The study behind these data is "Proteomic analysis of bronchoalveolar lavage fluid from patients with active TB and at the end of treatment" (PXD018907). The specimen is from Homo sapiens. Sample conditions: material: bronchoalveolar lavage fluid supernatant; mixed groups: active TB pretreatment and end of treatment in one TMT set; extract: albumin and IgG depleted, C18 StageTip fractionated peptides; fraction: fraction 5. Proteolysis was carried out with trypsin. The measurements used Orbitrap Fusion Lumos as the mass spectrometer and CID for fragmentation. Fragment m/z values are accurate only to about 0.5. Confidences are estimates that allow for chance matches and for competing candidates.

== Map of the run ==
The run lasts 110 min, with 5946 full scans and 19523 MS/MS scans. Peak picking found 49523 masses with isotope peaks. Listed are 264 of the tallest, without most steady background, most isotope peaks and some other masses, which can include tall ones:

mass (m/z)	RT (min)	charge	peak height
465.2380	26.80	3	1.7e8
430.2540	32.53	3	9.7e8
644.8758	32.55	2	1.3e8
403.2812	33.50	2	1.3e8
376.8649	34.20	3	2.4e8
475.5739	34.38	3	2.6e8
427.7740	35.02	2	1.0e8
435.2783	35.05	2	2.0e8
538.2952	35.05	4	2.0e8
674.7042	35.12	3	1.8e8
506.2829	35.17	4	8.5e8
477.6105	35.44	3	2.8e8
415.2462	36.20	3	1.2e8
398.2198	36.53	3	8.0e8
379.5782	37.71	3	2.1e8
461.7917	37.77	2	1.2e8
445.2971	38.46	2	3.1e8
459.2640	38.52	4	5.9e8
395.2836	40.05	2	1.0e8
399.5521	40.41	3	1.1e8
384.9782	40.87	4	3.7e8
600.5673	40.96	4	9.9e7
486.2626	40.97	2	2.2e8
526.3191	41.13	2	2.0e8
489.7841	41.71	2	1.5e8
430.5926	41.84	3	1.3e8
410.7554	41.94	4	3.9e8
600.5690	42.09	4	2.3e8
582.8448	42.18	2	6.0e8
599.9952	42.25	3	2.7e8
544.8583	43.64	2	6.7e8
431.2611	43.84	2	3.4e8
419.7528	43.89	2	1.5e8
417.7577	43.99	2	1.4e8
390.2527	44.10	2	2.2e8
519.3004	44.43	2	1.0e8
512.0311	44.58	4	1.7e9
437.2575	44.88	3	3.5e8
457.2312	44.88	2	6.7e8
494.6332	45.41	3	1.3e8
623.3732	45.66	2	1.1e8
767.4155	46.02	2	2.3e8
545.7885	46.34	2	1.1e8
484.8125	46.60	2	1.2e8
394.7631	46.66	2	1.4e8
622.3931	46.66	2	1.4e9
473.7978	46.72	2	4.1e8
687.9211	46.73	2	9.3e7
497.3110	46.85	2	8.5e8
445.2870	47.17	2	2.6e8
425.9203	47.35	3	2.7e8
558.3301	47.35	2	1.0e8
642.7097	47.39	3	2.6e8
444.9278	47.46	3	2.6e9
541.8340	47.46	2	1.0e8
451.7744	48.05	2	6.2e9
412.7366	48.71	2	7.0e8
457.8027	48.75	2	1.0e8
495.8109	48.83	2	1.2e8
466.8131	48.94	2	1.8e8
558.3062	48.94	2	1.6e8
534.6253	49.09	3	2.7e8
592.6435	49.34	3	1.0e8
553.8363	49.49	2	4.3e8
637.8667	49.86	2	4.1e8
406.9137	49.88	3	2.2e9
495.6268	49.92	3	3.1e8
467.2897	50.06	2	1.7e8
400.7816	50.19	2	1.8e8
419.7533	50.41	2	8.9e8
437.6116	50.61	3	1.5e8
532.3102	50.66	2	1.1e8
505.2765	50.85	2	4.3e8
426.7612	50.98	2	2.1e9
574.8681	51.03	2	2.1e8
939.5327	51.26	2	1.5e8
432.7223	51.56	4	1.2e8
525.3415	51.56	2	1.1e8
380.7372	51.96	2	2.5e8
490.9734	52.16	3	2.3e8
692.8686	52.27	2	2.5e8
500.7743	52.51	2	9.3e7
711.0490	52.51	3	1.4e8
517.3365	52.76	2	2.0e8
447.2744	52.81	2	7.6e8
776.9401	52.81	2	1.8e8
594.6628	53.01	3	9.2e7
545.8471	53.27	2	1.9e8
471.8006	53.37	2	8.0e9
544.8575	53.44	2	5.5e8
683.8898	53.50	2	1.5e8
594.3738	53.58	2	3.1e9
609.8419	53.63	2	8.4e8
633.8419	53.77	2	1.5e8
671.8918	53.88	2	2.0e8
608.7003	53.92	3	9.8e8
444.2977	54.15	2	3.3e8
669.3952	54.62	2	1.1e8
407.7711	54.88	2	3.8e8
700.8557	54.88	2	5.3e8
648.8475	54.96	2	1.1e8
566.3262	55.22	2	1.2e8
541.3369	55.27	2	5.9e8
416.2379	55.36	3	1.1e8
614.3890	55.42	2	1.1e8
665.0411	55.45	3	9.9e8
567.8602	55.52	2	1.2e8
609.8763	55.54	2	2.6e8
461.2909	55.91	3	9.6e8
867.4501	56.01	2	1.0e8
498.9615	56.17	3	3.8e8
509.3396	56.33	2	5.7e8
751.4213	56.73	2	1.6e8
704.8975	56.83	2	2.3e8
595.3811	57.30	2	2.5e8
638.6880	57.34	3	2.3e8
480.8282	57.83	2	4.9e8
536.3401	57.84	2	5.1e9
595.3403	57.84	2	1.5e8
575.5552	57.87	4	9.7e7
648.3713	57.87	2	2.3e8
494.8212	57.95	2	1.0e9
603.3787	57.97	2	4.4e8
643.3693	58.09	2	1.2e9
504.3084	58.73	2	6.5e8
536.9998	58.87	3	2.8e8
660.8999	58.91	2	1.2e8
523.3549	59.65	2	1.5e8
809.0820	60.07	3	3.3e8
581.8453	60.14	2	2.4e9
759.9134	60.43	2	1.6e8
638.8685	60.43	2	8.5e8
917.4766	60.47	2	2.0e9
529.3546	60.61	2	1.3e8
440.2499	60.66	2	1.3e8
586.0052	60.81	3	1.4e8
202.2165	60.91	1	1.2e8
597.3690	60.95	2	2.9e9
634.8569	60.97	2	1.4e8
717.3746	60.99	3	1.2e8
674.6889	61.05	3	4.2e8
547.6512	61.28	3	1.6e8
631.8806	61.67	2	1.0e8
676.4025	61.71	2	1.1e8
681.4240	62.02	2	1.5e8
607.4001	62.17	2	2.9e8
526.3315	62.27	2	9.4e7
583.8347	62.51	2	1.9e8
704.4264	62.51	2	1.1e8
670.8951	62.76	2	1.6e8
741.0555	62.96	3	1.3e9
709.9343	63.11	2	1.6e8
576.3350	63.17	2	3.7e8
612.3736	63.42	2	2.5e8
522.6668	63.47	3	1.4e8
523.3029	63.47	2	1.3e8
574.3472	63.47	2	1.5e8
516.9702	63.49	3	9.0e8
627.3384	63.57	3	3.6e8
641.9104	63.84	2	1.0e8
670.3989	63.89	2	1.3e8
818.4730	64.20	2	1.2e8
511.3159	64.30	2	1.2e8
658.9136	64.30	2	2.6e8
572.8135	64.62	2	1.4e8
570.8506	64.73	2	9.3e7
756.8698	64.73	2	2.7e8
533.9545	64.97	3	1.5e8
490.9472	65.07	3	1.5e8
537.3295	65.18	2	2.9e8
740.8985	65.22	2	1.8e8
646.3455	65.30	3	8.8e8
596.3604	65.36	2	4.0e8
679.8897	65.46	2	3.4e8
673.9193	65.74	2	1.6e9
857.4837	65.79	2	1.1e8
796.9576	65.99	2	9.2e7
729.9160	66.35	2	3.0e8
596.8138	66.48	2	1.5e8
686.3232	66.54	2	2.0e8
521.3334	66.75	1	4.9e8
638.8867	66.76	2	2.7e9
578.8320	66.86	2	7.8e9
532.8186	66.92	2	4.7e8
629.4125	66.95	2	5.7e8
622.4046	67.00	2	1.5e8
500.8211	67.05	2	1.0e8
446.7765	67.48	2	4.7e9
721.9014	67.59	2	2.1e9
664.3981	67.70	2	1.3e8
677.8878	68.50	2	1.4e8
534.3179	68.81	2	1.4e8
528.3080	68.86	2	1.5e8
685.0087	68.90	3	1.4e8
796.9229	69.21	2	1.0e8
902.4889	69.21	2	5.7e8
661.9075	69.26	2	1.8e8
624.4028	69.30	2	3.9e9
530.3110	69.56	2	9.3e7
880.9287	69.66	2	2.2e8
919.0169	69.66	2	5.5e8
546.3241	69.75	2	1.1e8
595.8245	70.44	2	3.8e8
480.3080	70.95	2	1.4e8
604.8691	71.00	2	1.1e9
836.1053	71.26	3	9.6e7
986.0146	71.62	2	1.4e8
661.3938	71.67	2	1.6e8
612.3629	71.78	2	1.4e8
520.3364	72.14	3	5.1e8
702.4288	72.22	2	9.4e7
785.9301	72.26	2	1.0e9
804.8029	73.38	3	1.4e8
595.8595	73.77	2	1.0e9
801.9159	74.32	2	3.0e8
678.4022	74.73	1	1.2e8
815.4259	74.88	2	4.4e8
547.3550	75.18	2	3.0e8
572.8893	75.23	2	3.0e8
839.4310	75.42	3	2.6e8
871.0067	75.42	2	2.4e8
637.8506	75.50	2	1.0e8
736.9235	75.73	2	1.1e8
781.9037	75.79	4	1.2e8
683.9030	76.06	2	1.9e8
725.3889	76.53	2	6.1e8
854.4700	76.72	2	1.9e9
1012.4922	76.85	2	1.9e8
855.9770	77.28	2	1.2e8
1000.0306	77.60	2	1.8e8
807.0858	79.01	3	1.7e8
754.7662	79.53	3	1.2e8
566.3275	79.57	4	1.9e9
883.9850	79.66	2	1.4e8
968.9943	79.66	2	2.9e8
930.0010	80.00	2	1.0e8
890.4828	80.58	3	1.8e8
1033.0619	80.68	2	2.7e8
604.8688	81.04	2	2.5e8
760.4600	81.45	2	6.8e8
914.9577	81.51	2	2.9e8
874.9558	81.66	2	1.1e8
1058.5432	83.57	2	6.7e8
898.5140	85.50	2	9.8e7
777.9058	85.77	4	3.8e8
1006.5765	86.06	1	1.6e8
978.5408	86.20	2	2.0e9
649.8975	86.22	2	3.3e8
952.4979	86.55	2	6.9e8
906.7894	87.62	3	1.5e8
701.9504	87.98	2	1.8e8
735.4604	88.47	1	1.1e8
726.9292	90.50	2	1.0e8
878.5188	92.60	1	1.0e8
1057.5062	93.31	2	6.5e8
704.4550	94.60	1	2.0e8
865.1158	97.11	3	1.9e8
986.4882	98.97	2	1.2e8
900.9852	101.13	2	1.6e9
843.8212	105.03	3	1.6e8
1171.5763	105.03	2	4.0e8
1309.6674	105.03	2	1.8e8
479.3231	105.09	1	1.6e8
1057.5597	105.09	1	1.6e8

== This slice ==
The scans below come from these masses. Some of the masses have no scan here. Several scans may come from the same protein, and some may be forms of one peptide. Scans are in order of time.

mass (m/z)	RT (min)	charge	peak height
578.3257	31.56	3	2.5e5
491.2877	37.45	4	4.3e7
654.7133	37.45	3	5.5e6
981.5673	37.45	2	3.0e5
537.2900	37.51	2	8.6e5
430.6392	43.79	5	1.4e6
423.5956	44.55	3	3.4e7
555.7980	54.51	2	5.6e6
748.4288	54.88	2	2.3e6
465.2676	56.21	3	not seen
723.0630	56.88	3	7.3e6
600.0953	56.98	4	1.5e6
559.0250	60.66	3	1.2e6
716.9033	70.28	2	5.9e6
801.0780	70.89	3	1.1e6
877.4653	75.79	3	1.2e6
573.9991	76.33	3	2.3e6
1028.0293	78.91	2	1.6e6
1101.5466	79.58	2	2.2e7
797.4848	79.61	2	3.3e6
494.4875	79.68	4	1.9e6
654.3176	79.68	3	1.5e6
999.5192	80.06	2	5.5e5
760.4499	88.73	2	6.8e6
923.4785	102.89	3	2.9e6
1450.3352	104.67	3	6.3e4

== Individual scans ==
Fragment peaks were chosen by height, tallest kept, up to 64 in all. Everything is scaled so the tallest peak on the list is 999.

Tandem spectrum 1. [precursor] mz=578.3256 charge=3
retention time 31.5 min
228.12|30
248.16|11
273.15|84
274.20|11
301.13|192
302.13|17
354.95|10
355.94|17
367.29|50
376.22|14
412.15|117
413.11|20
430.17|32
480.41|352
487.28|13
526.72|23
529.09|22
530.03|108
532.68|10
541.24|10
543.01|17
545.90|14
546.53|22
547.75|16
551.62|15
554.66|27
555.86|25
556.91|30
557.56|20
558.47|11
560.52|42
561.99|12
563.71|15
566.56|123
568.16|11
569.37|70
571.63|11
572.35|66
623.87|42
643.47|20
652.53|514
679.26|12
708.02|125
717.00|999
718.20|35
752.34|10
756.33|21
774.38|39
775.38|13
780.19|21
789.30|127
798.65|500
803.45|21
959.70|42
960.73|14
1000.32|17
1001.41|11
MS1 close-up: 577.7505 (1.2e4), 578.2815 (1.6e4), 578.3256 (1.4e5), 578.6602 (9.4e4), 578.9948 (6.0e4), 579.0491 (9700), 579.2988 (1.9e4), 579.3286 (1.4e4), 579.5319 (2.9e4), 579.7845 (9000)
Proposed peptide: HYEGSTVPEK(tmt)K(tmt)
Confidence: 0.99
Protein: Haptoglobin (HP, P00738)
Explained peaks: 273.15 a2, 301.13 b2, 367.29 y2^2+, 412.15 b3-18, 413.11 b3-18 13C, 430.17 b3, 480.41 y4^2+, 530.03 y5^2+, 623.87 y7^2+, 643.47 y8-18^2+, 652.53 y8^2+, 708.02 y9-18^2+, 717.00 y9^2+, 756.33 b7-18, 774.38 b7, 775.38 b7 13C, 798.65 y10^2+, 959.70 y4, 960.73 y4 13C

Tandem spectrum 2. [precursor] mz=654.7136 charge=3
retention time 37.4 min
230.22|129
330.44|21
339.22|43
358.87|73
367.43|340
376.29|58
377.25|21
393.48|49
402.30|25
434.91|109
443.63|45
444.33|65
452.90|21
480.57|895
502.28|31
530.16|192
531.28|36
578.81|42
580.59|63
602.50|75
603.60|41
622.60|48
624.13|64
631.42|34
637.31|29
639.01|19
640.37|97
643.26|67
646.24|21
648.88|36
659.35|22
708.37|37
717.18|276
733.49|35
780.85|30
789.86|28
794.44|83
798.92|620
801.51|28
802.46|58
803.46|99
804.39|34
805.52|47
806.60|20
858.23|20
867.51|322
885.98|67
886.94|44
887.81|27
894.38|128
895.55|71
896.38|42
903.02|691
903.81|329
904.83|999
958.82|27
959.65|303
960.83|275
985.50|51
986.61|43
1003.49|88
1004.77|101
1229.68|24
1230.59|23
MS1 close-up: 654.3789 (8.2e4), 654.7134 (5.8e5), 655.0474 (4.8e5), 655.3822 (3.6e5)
Relative to scan 1, the neutral mass is about 229.16 Da heavier. The peaks in common include that scan's y4, y4^2+, y7^2+, y9^2+ and y10^2+. Moved by the same mass: that scan's b3 to 659.35, b7 to 1003.49.
Proposed peptide: (tmt)-HYEGSTVPEK(tmt)K(tmt)
Confidence: 0.99
Protein: Haptoglobin (HP, P00738)
Explained peaks: 339.22 a1, 367.43 b1 or y2^2+, 376.29 y1, 377.25 y1 13C, 402.30 b5^2+, 452.90 b6^2+, 480.57 y4^2+, 530.16 y5^2+ or b2, 580.59 y6^2+, 624.13 y7^2+, 631.42 a3, 659.35 b3, 717.18 y9^2+, 733.49 y2, 798.92 y10^2+, 803.46 b5, 804.39 b5 13C, 959.65 y4, 985.50 b7-18, 1003.49 b7, 1229.68 b9, 1230.59 b9 13C

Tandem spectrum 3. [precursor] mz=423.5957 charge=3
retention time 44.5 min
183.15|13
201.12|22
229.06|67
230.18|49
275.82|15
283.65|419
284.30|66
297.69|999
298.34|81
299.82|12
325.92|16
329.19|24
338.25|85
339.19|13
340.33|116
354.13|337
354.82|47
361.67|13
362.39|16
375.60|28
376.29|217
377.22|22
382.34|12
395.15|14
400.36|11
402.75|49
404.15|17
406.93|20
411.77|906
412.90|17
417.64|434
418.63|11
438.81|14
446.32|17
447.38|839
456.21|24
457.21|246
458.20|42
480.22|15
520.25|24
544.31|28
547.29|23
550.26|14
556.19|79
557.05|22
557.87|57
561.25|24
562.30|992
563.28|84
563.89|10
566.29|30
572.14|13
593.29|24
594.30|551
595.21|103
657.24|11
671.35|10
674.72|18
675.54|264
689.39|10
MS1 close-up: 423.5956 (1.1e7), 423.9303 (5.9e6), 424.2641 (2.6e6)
Proposed peptide: (tmt)-LGGHLDAK(tmt)
Confidence: 0.99
Protein: Haptoglobin (HP, P00738) (or a close relative)
Explained peaks: 297.69 b4^2+, 338.25 y4^2+, 354.13 b5^2+, 376.29 y1, 377.22 y1 13C, 411.77 b6^2+, 417.64 parent-18^3+, 447.38 y2 or b7^2+, 457.21 b3, 458.20 b3 13C, 544.31 y3-18, 562.30 y3, 563.28 y3 13C, 594.30 b4, 595.21 b4 13C, 675.54 y4

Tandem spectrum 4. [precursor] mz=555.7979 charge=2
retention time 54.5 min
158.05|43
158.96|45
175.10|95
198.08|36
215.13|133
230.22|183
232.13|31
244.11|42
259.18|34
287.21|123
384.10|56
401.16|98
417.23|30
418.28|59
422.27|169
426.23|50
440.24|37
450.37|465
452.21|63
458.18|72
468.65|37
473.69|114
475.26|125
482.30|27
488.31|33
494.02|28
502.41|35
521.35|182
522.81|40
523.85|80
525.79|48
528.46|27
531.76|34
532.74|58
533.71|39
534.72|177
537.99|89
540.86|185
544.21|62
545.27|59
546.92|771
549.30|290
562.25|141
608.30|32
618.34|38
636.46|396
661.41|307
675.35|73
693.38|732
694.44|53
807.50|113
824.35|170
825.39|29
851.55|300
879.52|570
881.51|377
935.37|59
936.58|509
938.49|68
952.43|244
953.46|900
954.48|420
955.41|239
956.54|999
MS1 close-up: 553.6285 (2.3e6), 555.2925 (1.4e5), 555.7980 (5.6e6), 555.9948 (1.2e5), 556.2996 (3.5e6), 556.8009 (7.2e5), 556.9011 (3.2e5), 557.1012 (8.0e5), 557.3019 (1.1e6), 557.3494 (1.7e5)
Proposed peptide: (tmt)-GYVSGWGR
Confidence: 0.99
Protein: Haptoglobin (HP, P00738) (or a close relative)
Explained peaks: 158.05 y1-17, 158.96 imm(W), 175.10 y1, 215.13 y2-17, 232.13 y2, 259.18 a1, 287.21 b1, 401.16 y3-17, 418.28 y3, 422.27 a2, 450.37 b2, 458.18 y4-17, 475.26 y4, 521.35 a3, 544.21 y5-18, 546.92 parent-18^2+, 549.30 b3, 562.25 y5, 618.34 b4-18, 636.46 b4, 661.41 y6, 675.35 b5-18, 693.38 b5, 694.44 b5 13C, 807.50 y7-17, 824.35 y7, 825.39 y7 13C, 851.55 a6, 879.52 b6, 936.58 b7

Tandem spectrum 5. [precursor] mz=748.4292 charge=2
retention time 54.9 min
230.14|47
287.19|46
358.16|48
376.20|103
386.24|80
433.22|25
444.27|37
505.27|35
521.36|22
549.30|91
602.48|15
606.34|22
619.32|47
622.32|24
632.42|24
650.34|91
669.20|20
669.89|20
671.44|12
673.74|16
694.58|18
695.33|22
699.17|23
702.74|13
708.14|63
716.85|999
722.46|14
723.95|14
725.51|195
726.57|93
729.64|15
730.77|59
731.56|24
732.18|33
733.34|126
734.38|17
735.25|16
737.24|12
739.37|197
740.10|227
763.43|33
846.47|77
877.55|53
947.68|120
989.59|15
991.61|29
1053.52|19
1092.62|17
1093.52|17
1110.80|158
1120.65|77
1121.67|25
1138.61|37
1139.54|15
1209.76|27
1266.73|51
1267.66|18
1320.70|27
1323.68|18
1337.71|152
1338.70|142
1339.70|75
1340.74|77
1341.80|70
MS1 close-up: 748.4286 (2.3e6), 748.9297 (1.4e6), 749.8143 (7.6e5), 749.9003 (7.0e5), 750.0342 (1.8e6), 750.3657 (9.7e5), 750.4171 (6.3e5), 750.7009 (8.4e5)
Proposed peptide: (tmt)-GVYTLNNEK(tmt)
Confidence: 0.99
Protein: Haptoglobin (HP, P00738)
Explained peaks: 287.19 b1, 376.20 y1, 386.24 b2, 505.27 y2, 521.36 a3, 549.30 b3, 619.32 y3, 622.32 a4, 632.42 b4-18, 650.34 b4, 733.34 y4, 734.38 y4 13C, 739.37 parent-18^2+, 763.43 b5, 846.47 y5, 877.55 b6, 947.68 y6, 991.61 b7, 1120.65 b8, 1121.67 b8 13C, 1209.76 y8

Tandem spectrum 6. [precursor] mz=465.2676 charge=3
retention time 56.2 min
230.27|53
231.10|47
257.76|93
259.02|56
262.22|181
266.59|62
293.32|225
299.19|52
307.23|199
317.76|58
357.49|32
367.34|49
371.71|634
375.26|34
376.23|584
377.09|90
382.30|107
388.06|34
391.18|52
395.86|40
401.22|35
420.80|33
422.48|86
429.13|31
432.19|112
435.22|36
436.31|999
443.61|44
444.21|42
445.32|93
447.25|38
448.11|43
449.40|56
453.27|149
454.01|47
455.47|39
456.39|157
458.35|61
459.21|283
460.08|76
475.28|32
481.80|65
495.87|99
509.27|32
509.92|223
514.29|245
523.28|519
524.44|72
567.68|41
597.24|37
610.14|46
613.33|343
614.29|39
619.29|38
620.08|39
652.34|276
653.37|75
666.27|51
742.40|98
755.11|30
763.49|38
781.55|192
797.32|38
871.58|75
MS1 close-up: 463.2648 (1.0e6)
Proposed peptide: (tmt)-HFVEEFK(tmt)
Confidence: 0.99
Protein: Heat shock 70 kDa protein 1A (HSPA1A, P0DMV8) (or a close relative)
Explained peaks: 257.76 b2^2+, 262.22 y2^2+, 307.23 b3^2+, 367.34 b1, 371.71 b4^2+, 376.23 y1, 377.09 y1 13C, 382.30 y4-18^2+, 391.18 y4^2+, 432.19 y5-17^2+ or y5-18^2+, 436.31 b5^2+, 459.21 parent-18^3+, 509.92 b6^2+, 514.29 b2 or y6^2+, 523.28 y2, 524.44 y2 13C, 613.33 b3, 614.29 b3 13C, 652.34 y3, 653.37 y3 13C, 742.40 b4, 781.55 y4

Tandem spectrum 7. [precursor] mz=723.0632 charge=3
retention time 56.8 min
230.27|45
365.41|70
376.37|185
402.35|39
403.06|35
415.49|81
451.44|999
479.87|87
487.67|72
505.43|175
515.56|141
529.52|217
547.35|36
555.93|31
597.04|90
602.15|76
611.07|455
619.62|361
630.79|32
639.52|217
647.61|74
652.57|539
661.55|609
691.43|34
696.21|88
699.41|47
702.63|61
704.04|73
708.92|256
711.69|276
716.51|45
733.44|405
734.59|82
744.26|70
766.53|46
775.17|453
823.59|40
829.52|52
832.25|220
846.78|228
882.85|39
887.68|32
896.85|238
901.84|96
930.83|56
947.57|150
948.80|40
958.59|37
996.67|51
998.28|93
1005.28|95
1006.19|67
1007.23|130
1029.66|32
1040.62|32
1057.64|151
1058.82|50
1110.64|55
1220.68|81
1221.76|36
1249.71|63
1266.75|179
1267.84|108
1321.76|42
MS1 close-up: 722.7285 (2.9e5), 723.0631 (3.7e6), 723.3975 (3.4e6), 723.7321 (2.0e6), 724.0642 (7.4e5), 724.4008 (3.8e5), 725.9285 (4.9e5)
Relative to scan 5, this peptide measures about 671.32 Da heavier. Shared peaks include scan 5's y1, y2, y3, y4, y5 and y6. Moved by the same mass: that scan's b1 to 958.59 (b7 here), b2 to 1057.64 (b8 here), b3 to 1220.68 (b9 here), b4 to 1321.76 (b10 here).
Proposed peptide: (tmt)-LRTEGDGVYTLNNEK(tmt)
Confidence: 0.99
Protein: Haptoglobin (HP, P00738)
Explained peaks: 365.41 b4^2+, 376.37 y1, 451.44 b6^2+, 479.87 b7^2+, 505.43 y2, 529.52 b8^2+, 555.93 y7^2+, 611.07 b9^2+, 619.62 y3, 652.57 b10-18^2+, 661.55 b10^2+, 691.43 y10^2+, 708.92 b11-18^2+, 716.51 y4-17, 733.44 y4, 734.59 y4 13C, 775.17 b12^2+, 829.52 y5-17, 832.25 b13^2+, 846.78 y5, 887.68 b14-18^2+, 896.85 b14^2+, 947.57 y6, 958.59 b7, 1040.62 b8-17, 1057.64 b8, 1058.82 b8 13C, 1110.64 y7, 1220.68 b9, 1221.76 b9 13C, 1249.71 y9-17, 1266.75 y9, 1267.84 y9 13C, 1321.76 b10

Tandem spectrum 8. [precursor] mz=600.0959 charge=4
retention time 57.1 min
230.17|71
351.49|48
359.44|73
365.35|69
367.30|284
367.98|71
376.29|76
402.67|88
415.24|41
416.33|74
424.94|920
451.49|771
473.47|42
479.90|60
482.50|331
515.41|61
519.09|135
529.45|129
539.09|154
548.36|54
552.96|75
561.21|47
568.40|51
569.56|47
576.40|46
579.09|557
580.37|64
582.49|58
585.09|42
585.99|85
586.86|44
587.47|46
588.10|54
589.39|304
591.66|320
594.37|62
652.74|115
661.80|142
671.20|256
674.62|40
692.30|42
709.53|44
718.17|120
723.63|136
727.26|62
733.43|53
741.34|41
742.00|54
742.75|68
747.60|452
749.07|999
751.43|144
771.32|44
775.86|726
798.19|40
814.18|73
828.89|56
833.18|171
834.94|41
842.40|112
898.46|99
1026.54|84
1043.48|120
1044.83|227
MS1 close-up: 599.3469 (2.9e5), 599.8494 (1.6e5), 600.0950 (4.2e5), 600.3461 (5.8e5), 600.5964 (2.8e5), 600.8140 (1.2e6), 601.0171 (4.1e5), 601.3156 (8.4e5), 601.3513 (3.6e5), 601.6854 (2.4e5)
Proposed peptide: (tmt)-LRTEGDGVYTLN(deam)DK(tmt)K(tmt)
Confidence: 0.98
Protein: Haptoglobin (HP, P00738) (or a close relative)
Explained peaks: 367.30 y2^2+, 376.29 y1, 424.94 y3^2+, 451.49 b6^2+, 479.90 b7^2+, 482.50 y4^2+, 529.45 b8^2+, 539.09 y5^2+, 582.49 b3-18, 589.39 y6^2+, 652.74 b10-18^2+ or b10-17^2+, 661.80 b10^2+ or y7-18^2+, 671.20 y7^2+, 718.17 b11^2+, 733.43 y2, 749.07 y9^2+, 775.86 b12^2+, 833.18 b13^2+, 834.94 y11^2+

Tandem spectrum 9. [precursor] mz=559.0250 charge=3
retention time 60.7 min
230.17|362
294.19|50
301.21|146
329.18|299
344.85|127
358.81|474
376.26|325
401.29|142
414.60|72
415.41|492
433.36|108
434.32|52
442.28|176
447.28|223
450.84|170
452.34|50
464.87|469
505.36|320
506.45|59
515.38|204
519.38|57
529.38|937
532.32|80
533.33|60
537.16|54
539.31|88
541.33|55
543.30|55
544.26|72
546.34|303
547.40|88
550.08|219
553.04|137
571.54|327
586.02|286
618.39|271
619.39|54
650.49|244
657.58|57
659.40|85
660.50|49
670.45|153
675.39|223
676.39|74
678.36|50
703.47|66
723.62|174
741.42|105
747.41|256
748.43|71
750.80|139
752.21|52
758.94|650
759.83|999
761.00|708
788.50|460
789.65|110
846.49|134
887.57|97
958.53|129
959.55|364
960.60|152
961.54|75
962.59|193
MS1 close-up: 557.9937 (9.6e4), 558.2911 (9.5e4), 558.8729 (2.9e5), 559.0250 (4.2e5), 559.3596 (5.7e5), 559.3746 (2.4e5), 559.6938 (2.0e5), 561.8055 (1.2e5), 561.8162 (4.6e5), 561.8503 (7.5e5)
Proposed peptide: (tmt)-K(tmt)Q(deam)LVEIEK(tmt)
Confidence: 0.99
Protein: Haptoglobin (HP, P00738) (or a close relative)
Explained peaks: 294.19 b1^2+, 358.81 b2^2+, 376.26 y1, 415.41 b3^2+, 464.87 b4^2+, 505.36 y2, 506.45 y2 13C, 529.38 b5^2+, 553.04 parent-18^3+, 586.02 b6^2+, 618.39 y3, 619.39 y3 13C, 650.49 b7^2+, 747.41 y4, 748.43 y4 13C, 846.49 y5, 959.55 y6, 960.60 y6 13C

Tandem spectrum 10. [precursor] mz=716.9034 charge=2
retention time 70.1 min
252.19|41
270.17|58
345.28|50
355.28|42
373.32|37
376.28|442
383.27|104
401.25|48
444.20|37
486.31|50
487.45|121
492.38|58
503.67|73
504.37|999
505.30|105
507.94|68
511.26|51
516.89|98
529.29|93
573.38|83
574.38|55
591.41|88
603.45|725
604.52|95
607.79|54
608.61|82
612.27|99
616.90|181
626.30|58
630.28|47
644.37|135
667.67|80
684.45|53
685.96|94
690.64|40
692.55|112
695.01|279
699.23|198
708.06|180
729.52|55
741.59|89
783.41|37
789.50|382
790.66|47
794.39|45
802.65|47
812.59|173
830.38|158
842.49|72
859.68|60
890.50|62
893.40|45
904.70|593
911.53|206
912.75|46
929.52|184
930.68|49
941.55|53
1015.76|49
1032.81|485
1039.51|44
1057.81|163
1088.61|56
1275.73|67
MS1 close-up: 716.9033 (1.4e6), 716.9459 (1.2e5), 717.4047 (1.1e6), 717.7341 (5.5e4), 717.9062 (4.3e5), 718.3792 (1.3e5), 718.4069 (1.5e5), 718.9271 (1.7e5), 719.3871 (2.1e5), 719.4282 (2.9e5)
Proposed peptide: VTSIQDWVQK(tmt)
Confidence: 0.99
Protein: Haptoglobin (HP, P00738)
Explained peaks: 270.17 b3-18, 373.32 a4, 376.28 y1, 383.27 b4-18, 401.25 b4, 486.31 y2-18, 487.45 y2-17, 504.37 y2, 505.30 y2 13C, 511.26 b5-18, 516.89 y6^2+, 529.29 b5, 573.38 y7^2+, 603.45 y3, 604.52 y3 13C, 616.90 y8^2+, 626.30 b6-18, 644.37 b6, 667.67 y9^2+, 708.06 parent-18^2+, 789.50 y4, 790.66 y4 13C, 830.38 b7, 904.70 y5, 911.53 b8-18, 929.52 b8, 930.68 b8 13C, 1032.81 y6, 1039.51 b9-18

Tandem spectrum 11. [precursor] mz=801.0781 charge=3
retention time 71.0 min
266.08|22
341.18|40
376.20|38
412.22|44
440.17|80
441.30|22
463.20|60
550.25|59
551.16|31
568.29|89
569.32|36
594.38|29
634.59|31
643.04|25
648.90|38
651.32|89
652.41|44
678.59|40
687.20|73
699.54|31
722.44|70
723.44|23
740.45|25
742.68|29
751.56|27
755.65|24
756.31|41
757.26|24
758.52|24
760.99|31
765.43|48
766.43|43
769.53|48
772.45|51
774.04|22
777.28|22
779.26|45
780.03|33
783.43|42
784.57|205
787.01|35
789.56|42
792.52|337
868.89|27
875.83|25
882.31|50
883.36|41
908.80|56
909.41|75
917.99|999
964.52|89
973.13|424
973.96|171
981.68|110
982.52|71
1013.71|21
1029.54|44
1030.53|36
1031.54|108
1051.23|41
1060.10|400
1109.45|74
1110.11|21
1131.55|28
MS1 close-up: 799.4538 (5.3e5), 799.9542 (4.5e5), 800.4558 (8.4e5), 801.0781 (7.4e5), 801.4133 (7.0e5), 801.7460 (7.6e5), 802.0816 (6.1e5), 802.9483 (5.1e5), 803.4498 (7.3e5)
Proposed peptide: SPVGVQPILNEHTFC(cam)AGMSK(tmt)
Confidence: 0.99
Protein: Haptoglobin (HP, P00738)
Explained peaks: 266.08 b3-18, 341.18 b4, 376.20 y1, 440.17 b5, 441.30 b5 13C, 463.20 y2, 550.25 b6-18, 568.29 b6, 569.32 b6 13C, 594.38 y3, 651.32 y4, 652.41 y4 13C, 722.44 y5, 723.44 y5 13C, 868.89 y13^2+, 875.83 b16^2+, 882.31 y6, 981.68 y15^2+, 1029.54 y7, 1030.53 y7 13C

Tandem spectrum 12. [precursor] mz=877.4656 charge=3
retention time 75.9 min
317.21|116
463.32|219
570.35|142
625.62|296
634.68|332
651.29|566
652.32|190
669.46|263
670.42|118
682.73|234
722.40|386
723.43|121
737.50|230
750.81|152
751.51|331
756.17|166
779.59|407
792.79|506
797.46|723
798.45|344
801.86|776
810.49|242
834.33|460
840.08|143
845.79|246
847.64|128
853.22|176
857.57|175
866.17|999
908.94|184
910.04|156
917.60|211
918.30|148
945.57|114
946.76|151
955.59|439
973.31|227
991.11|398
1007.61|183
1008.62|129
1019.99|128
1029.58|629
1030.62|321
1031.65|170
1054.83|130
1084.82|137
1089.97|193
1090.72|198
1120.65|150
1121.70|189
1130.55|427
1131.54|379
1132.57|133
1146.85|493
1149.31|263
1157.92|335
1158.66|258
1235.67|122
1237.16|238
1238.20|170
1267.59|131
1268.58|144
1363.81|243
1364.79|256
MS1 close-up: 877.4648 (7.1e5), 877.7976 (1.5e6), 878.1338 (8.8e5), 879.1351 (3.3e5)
Relative to scan 11, the neutral mass is about 229.16 Da heavier. Recurring here: scan 11's y2, y4, y5 and y7. Shifted by that mass: scan 11's b4 to 570.35, b5 to 669.46, b6 to 797.46.
Proposed peptide: (tmt)-SPVGVQPILNEHTFC(cam)AGMSK(tmt)
Confidence: 0.99
Protein: Haptoglobin (HP, P00738)
Explained peaks: 317.21 b1, 463.32 y2, 570.35 b4, 651.29 y4, 652.32 y4 13C, 669.46 b5, 670.42 b5 13C, 682.73 b11^2+, 722.40 y5, 723.43 y5 13C, 750.81 b12^2+, 756.17 y11^2+, 797.46 b6, 798.45 b6 13C, 801.86 b13^2+, 866.17 b14-18^2+, 917.60 y14^2+, 1007.61 b8, 1008.62 b8 13C, 1029.58 y7, 1030.62 y7 13C, 1084.82 b18^2+, 1120.65 b9, 1130.55 y8, 1131.54 y8 13C, 1157.92 y19^2+, 1267.59 y9, 1363.81 b11, 1364.79 b11 13C

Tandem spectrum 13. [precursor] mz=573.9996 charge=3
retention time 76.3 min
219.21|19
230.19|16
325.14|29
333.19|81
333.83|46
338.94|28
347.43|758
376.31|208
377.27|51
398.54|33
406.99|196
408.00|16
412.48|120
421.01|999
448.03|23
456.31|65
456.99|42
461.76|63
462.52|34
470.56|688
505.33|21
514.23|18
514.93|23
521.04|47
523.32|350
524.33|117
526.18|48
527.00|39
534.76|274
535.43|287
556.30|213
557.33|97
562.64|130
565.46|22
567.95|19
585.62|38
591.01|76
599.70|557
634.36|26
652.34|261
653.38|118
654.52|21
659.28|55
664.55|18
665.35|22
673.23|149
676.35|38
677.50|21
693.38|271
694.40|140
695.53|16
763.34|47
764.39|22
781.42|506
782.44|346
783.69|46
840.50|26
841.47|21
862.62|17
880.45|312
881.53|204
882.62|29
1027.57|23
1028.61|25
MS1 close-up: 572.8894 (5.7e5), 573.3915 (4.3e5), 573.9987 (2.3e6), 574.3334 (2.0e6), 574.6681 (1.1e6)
Compared with scan 6, this peptide measures about 326.20 Da heavier. Recurring here: that scan's y1, y2, y3 and y4. Shifted by that mass, divided by the ion's charge: scan 6's b1 to 693.38 (b4 here), b2^2+ to 421.01 (b5^2+ here), b3^2+ to 470.56 (b6^2+ here), b4^2+ to 534.76 (b7^2+ here), b5^2+ to 599.70 (b8^2+ here).
Proposed peptide: (tmt)-LVNHFVEEFK(tmt)
Confidence: 0.99
Protein: Heat shock 70 kDa protein 1A (HSPA1A, P0DMV8)
Explained peaks: 347.43 b4^2+, 376.31 y1, 377.27 y1 13C, 421.01 b5^2+, 470.56 b6^2+, 523.32 y2, 524.33 y2 13C, 534.76 b7^2+, 556.30 b3, 557.33 b3 13C, 599.70 b8^2+, 634.36 y3-18, 652.34 y3, 653.38 y3 13C, 665.35 a4, 673.23 b9^2+, 676.35 b4-17, 677.50 b4-17 13C, 693.38 b4, 694.40 b4 13C, 763.34 y4-18, 781.42 y4, 840.50 b5, 880.45 y5, 881.53 y5 13C, 1027.57 y6

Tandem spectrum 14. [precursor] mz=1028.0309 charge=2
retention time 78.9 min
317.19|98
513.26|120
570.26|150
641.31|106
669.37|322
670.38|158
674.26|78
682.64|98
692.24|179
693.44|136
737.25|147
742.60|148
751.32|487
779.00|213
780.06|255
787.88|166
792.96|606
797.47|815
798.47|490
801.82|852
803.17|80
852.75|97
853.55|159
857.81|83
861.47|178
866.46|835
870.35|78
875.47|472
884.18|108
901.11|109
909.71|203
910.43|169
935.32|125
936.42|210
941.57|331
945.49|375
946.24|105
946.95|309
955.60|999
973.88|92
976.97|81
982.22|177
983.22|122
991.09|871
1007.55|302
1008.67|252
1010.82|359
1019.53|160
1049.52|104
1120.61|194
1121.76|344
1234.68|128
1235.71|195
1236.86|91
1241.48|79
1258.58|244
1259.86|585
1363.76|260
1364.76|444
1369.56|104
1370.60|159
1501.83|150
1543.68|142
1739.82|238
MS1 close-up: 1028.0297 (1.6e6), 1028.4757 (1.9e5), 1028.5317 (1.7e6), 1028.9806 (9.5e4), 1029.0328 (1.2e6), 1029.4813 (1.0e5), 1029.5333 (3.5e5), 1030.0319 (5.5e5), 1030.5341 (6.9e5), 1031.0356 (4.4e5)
Compared with scan 12, the neutral mass is about 575.33 Da lighter. Recurring here: that scan's b1, b4, b5, b6, b8, b9 and b11. Moved by the same mass, divided by the ion's charge: scan 12's y9 to 692.24 (y6 here), y19^2+ to 870.35 (y16^2+ here).
Proposed peptide: (tmt)-SPVGVQPILNEHTFC(cam)AG
Confidence: 0.99
Protein: Haptoglobin (HP, P00738)
Explained peaks: 317.19 b1, 513.26 b3, 570.26 b4, 641.31 a5, 669.37 b5, 670.38 b5 13C, 674.26 y6-18, 692.24 y6, 797.47 b6, 798.47 b6 13C, 803.17 y7-18, 870.35 y16^2+, 875.47 b14^2+, 935.32 y8, 1007.55 b8, 1120.61 b9, 1234.68 b10, 1241.48 y11-17, 1258.58 y11, 1363.76 b11, 1369.56 y12-17

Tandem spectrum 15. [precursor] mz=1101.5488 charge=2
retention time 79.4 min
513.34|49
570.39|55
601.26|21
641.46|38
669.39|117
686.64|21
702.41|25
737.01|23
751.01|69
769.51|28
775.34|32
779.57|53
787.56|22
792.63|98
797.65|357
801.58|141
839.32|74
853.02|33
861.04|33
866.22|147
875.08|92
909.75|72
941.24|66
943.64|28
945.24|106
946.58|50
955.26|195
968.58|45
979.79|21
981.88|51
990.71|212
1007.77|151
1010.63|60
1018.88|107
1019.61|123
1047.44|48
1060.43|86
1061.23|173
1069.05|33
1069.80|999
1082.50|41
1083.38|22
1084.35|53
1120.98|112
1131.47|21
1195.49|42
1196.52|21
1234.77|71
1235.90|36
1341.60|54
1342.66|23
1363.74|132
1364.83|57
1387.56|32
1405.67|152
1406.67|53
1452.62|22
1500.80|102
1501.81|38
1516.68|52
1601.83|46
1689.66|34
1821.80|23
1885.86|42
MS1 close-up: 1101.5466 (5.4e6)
Relative to scan 14, the neutral mass is about 147.04 Da heavier. The peaks in common include that scan's b4, b5, b6, b8, b9, b10, b11 and b14^2+. Shifted by that mass, divided by the ion's charge: scan 14's y6 to 839.32 (y7 here), y8 to 1082.50 (y9 here), y11 to 1405.67 (y12 here), y16^2+ to 943.64 (y17^2+ here).
Proposed peptide: (tmt)-SPVGVQPILNEHTFC(cam)AGM(ox)
Confidence: 0.99
Protein: Haptoglobin (HP, P00738)
Explained peaks: 513.34 b3, 570.39 b4, 601.26 y5, 641.46 a5, 669.39 b5, 702.41 y6, 769.51 a6, 779.57 b6-18, 792.63 b13-18^2+, 797.65 b6, 801.58 b13^2+, 839.32 y7, 875.08 b14^2+, 943.64 y17^2+, 955.26 b15^2+, 968.58 y8, 979.79 a8, 990.71 b8-17, 1007.77 b8, 1082.50 y9, 1083.38 y9 13C, 1120.98 b9, 1195.49 y10, 1196.52 y10 13C, 1234.77 b10, 1235.90 b10 13C, 1363.74 b11, 1364.83 b11 13C, 1387.56 y12-18, 1405.67 y12, 1406.67 y12 13C, 1500.80 b12, 1501.81 b12 13C, 1516.68 y13-17, 1601.83 b13, 1689.66 y15, 1885.86 y17

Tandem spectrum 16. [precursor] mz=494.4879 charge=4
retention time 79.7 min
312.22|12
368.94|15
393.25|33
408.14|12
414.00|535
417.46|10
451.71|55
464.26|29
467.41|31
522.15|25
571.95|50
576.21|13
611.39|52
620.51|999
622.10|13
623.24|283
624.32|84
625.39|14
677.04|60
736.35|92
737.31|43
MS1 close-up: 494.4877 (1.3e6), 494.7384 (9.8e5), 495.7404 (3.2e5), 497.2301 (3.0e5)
Proposed peptide: (tmt)-YVMLPVADQDQC(cam)IR with a calcium ion in place of two protons (+37.947 Da); the site is not settled
Confidence: 0.40
Alternative assignments: none of these 0.60
Protein: Haptoglobin (HP, P00738), if the peptide is right
Explained peaks: 393.25 b1, 464.26 a2, 522.15 y8^2+, 571.95 y9^2+, 611.39 y10-18^2+, 620.51 y10^2+, 623.24 b3, 624.32 b3 13C, 677.04 y11^2+, 736.35 b4, 737.31 b4 13C

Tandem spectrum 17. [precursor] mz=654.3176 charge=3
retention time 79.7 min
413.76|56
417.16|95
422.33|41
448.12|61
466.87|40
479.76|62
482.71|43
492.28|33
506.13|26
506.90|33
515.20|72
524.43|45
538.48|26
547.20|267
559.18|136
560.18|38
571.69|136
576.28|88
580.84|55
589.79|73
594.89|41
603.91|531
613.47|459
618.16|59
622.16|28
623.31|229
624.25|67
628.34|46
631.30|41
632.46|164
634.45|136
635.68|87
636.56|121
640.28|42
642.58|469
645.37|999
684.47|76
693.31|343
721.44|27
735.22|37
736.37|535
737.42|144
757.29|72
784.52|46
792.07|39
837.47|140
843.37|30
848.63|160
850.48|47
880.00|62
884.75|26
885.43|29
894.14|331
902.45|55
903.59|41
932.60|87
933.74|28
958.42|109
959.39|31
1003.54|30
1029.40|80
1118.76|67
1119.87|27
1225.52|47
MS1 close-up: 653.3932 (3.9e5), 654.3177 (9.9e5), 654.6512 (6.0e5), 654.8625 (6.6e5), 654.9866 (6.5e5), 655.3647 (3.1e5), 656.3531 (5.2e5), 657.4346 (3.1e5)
Proposed peptide: (tmt)-YVMLPVADQDQC(cam)IR and an aluminium ion in place of three protons (+23.958 Da), position not fixed by the fragments
Confidence: 0.90
Protein: Haptoglobin (HP, P00738)
Explained peaks: 417.16 b5^2+, 479.76 y7^2+, 492.28 b2, 515.20 y8^2+, 576.28 y4, 613.47 y10^2+, 623.31 b3, 624.25 b3 13C, 693.31 b10^2+, 736.37 b4, 737.42 b4 13C, 837.47 b12^2+, 843.37 y6, 894.14 b13^2+, 932.60 b6, 933.74 b6 13C, 958.42 y7, 959.39 y7 13C, 1003.54 b7, 1029.40 y8, 1225.52 y10

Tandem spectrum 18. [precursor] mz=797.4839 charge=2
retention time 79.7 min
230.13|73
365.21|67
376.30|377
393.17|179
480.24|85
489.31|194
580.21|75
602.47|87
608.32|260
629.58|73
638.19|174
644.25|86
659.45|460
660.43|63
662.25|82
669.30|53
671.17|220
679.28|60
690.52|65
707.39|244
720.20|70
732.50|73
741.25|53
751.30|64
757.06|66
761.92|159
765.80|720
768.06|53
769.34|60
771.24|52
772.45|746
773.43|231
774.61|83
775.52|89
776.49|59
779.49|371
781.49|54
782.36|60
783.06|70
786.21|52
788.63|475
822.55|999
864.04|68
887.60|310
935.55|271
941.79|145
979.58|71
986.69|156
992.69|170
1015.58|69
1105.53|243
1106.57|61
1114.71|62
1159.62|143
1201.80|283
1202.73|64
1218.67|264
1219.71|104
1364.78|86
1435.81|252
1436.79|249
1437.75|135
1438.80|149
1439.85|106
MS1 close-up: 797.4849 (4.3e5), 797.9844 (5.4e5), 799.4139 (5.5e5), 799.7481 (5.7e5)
Proposed peptide: (tmt)-YSQVDIGLIK(tmt)
Confidence: 0.99
Protein: Haptoglobin (HP, P00738)
Explained peaks: 365.21 a1, 376.30 y1, 393.17 b1, 480.24 b2, 489.31 y2, 580.21 a3, 602.47 y3, 608.32 b3, 659.45 y4, 660.43 y4 13C, 679.28 a4, 707.39 b4, 772.45 y5, 773.43 y5 13C, 788.63 parent-18^2+, 822.55 b5, 887.60 y6, 935.55 b6, 986.69 y7, 1105.53 b8, 1106.57 b8 13C, 1114.71 y8, 1201.80 y9, 1202.73 y9 13C, 1218.67 b9, 1219.71 b9 13C

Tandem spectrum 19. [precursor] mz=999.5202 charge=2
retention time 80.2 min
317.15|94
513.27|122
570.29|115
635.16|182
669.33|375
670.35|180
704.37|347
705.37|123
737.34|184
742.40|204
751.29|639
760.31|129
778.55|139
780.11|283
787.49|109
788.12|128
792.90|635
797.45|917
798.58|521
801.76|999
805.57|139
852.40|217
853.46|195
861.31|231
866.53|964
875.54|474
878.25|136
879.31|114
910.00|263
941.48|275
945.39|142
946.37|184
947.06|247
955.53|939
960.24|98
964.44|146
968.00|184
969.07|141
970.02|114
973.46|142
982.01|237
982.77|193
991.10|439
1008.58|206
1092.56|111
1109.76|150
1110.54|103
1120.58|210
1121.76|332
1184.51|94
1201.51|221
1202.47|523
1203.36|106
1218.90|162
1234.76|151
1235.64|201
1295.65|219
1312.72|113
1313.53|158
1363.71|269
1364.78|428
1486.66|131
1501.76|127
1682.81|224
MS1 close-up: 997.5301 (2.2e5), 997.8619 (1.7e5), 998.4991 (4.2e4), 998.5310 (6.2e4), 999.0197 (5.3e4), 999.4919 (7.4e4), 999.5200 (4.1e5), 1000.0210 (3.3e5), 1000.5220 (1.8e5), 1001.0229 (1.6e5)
Relative to scan 14, the neutral mass is about 57.02 Da lighter. Shared peaks include that scan's b1, b3, b4, b5, b6, b9, b10 and b11. Shifted by that mass: scan 14's y6 to 635.16 (y5 here), y8 to 878.25 (y7 here), y11 to 1201.51 (y10 here).
Proposed peptide: (tmt)-SPVGVQPILNEHTFC(cam)A
Confidence: 0.99
Protein: Haptoglobin (HP, P00738)
Explained peaks: 317.15 b1, 513.27 b3, 570.29 b4, 635.16 y5, 669.33 b5, 670.35 b5 13C, 792.90 y14^2+, 797.45 b6, 798.58 b6 13C, 861.31 y7-17, 878.25 y7, 1120.58 b9, 1184.51 y10-17, 1201.51 y10, 1234.76 b10, 1363.71 b11

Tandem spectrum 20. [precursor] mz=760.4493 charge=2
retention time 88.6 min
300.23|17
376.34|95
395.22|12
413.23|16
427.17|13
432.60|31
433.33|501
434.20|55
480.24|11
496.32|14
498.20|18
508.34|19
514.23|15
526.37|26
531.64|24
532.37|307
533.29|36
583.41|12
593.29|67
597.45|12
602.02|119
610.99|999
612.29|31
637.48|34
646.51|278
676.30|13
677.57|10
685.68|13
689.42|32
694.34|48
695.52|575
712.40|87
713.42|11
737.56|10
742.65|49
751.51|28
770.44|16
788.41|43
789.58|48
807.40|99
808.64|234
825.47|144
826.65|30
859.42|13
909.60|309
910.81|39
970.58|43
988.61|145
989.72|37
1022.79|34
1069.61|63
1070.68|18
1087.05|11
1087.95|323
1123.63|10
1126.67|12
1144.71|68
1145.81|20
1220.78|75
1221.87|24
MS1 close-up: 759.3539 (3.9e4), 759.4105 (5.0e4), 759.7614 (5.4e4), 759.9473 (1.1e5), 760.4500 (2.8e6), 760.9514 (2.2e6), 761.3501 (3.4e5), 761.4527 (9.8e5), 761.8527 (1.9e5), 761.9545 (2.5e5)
Proposed peptide: DIAPTLTLYVGK(tmt)
Confidence: 0.99
Protein: Haptoglobin (HP, P00738) (or a close relative)
Explained peaks: 376.34 y1, 433.33 y2, 434.20 y2 13C, 532.37 y3, 533.29 y3 13C, 593.29 b6-18, 602.02 y9-18^2+, 610.99 y9^2+, 637.48 y10-18^2+, 646.51 y10^2+, 694.34 b7-18, 695.52 y4, 712.40 b7, 713.42 b7 13C, 751.51 parent-18^2+, 807.40 b8-18, 808.64 y5, 825.47 b8, 826.65 b8 13C, 909.60 y6, 970.58 b9-18, 988.61 b9, 989.72 b9 13C, 1022.79 y7, 1069.61 b10-18, 1070.68 b10-18 13C, 1126.67 b11-18, 1144.71 b11, 1145.81 b11 13C, 1220.78 y9, 1221.87 y9 13C

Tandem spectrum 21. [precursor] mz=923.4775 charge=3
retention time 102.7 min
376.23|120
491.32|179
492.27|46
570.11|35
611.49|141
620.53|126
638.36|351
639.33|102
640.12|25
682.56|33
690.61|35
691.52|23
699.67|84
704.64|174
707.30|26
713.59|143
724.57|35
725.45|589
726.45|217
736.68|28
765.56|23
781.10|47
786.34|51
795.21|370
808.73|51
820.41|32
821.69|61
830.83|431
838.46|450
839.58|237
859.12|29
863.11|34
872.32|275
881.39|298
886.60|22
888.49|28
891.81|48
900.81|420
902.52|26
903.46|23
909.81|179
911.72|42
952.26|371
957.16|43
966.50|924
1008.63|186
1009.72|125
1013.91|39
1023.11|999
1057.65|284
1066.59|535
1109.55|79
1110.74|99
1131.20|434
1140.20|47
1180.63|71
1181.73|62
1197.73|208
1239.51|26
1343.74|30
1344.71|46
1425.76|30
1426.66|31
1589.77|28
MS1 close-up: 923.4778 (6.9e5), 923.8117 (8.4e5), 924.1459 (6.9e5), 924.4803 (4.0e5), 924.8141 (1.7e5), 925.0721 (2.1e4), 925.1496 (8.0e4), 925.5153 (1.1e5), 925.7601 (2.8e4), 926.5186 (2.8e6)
Proposed peptide: (tmt)-AVHDLEEDTWYATGILSFDK(tmt)
Confidence: 0.99
Protein: Haptoglobin (HP, P00738)
Explained peaks: 376.23 y1, 491.32 y2, 492.27 y2 13C, 611.49 b9-18^2+, 620.53 b9^2+, 638.36 y3, 639.33 y3 13C, 704.64 b10-18^2+, 707.30 y4-18, 713.59 b10^2+, 725.45 y4, 726.45 y4 13C, 795.21 b11^2+, 820.41 y5-18, 830.83 b12^2+, 838.46 y5, 839.58 y5 13C, 872.32 b13-18^2+ or b13-17^2+, 881.39 b13^2+, 909.81 b14^2+, 957.16 b15-18^2+, 1008.63 y7, 1009.72 y7 13C, 1109.55 y8, 1180.63 y9, 1181.73 y9 13C, 1239.51 b9, 1343.74 y10, 1425.76 b10, 1426.66 b10 13C

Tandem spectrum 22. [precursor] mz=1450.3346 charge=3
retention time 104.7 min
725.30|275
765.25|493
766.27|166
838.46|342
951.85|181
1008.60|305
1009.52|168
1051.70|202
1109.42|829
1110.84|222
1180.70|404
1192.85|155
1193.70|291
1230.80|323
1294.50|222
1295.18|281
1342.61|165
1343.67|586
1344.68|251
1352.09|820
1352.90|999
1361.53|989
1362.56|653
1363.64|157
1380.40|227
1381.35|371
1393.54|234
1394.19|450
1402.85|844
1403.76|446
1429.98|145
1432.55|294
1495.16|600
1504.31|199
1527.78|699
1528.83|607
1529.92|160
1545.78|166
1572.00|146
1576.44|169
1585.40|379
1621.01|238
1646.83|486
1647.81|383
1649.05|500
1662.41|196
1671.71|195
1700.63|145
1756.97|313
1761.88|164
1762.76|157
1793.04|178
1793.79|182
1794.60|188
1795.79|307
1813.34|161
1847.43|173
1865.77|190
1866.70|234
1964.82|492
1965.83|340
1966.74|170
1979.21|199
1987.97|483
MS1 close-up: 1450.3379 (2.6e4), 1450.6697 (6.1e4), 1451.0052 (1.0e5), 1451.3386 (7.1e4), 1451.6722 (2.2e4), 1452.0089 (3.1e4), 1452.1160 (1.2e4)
Compared with scan 21, the neutral mass is about 1580.57 Da heavier. The peaks in common include scan 21's y4, y5, y7, y9 and y10. Shifted by that mass, divided by the ion's charge: that scan's b11^2+ to 1585.40 (b25^2+ here), b12^2+ to 1621.01 (b26^2+ here), b13^2+ to 1671.71 (b27^2+ here).
Proposed peptide: (tmt)-YQEDTC(cam)YGDAGSAFAVHDLEEDTW(ox)YATGILSFDK(tmt)
Confidence: 0.75
Alternative assignments: none of these 0.25
Protein: Haptoglobin (HP, P00738), if the peptide is right
Explained peaks: 725.30 y4, 765.25 b4, 766.27 b4 13C, 838.46 y5, 1008.60 y7, 1009.52 y7 13C, 1051.70 b17^2+, 1109.42 b18^2+ or y8, 1180.70 y9, 1192.85 y18^2+, 1294.50 b21^2+, 1342.61 y21-18^2+, 1343.67 y10, 1344.68 y10 13C, 1352.09 b22^2+ or y21^2+, 1361.53 b9, 1362.56 b9 13C, 1393.54 b23-18^2+, 1402.85 b23^2+, 1432.55 b10, 1495.16 y25^2+, 1545.78 y11, 1585.40 b25^2+, 1621.01 b26^2+, 1646.83 y12, 1647.81 y12 13C, 1662.41 y28^2+ or b27-18^2+, 1671.71 b27^2+, 1761.88 y13, 1762.76 y13 13C, 1793.04 y30^2+, 1847.43 b31-18^2+, 1865.77 b15, 1866.70 b15 13C, 1964.82 b16, 1965.83 b16 13C

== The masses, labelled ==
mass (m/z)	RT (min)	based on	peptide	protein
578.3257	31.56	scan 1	HYEGSTVPEK(tmt)K(tmt)	HP
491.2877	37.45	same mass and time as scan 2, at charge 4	(tmt)-HYEGSTVPEK(tmt)K(tmt)	HP
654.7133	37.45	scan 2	(tmt)-HYEGSTVPEK(tmt)K(tmt)	HP
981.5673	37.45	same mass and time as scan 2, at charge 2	(tmt)-HYEGSTVPEK(tmt)K(tmt)	HP
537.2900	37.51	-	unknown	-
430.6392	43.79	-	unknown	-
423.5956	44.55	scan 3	(tmt)-LGGHLDAK(tmt)	HP (or a close relative)
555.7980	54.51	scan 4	(tmt)-GYVSGWGR	HP (or a close relative)
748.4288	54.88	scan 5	(tmt)-GVYTLNNEK(tmt)	HP
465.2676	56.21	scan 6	(tmt)-HFVEEFK(tmt)	HSPA1A (or a close relative)
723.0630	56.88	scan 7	(tmt)-LRTEGDGVYTLNNEK(tmt)	HP
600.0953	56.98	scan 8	(tmt)-LRTEGDGVYTLN(deam)DK(tmt)K(tmt)	HP (or a close relative)
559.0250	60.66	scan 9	(tmt)-K(tmt)Q(deam)LVEIEK(tmt)	HP (or a close relative)
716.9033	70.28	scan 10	VTSIQDWVQK(tmt)	HP
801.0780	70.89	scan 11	SPVGVQPILNEHTFC(cam)AGMSK(tmt)	HP
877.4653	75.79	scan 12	(tmt)-SPVGVQPILNEHTFC(cam)AGMSK(tmt)	HP
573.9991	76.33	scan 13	(tmt)-LVNHFVEEFK(tmt)	HSPA1A
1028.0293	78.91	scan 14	(tmt)-SPVGVQPILNEHTFC(cam)AG	HP
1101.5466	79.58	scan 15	(tmt)-SPVGVQPILNEHTFC(cam)AGM(ox)	HP
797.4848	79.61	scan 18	(tmt)-YSQVDIGLIK(tmt)	HP
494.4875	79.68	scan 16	(tmt)-YVMLPVADQDQC(cam)IR with a calcium ion in place of two protons (+37.947 Da) (unlocalised) (only a guess)	HP, if the peptide is right
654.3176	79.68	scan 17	(tmt)-YVMLPVADQDQC(cam)IR + an aluminium ion in place of three protons (+23.958 Da) (site open)	HP
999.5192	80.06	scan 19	(tmt)-SPVGVQPILNEHTFC(cam)A	HP
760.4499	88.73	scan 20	DIAPTLTLYVGK(tmt)	HP (or a close relative)
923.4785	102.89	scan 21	(tmt)-AVHDLEEDTWYATGILSFDK(tmt)	HP
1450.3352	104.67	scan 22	(tmt)-YQEDTC(cam)YGDAGSAFAVHDLEEDTW(ox)YATGILSFDK(tmt) (uncertain)	HP, if the peptide is right

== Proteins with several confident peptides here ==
- Scans 1, 2, 3, 4, 5, 7, 8, 9, 10, 11, 12, 14, 15, 17, 18, 19, 20 and 21: 16 peptides of Haptoglobin (HP, P00738). These scans cover residues 58-72, 117-131, 163-170, 216-235, 242-251, 279-286, 298-322, 326-345, 360-379 and 392-401 of its 406 residues. 5 of the peptides could also come from a close relative. Scans 16 and 22 may belong here too.
- Scans 6 and 13: 2 peptides of Heat shock 70 kDa protein 1A (HSPA1A, P0DMV8). These scans cover residues 237-246 of its 641 residues. 1 of the peptides could also come from a close relative.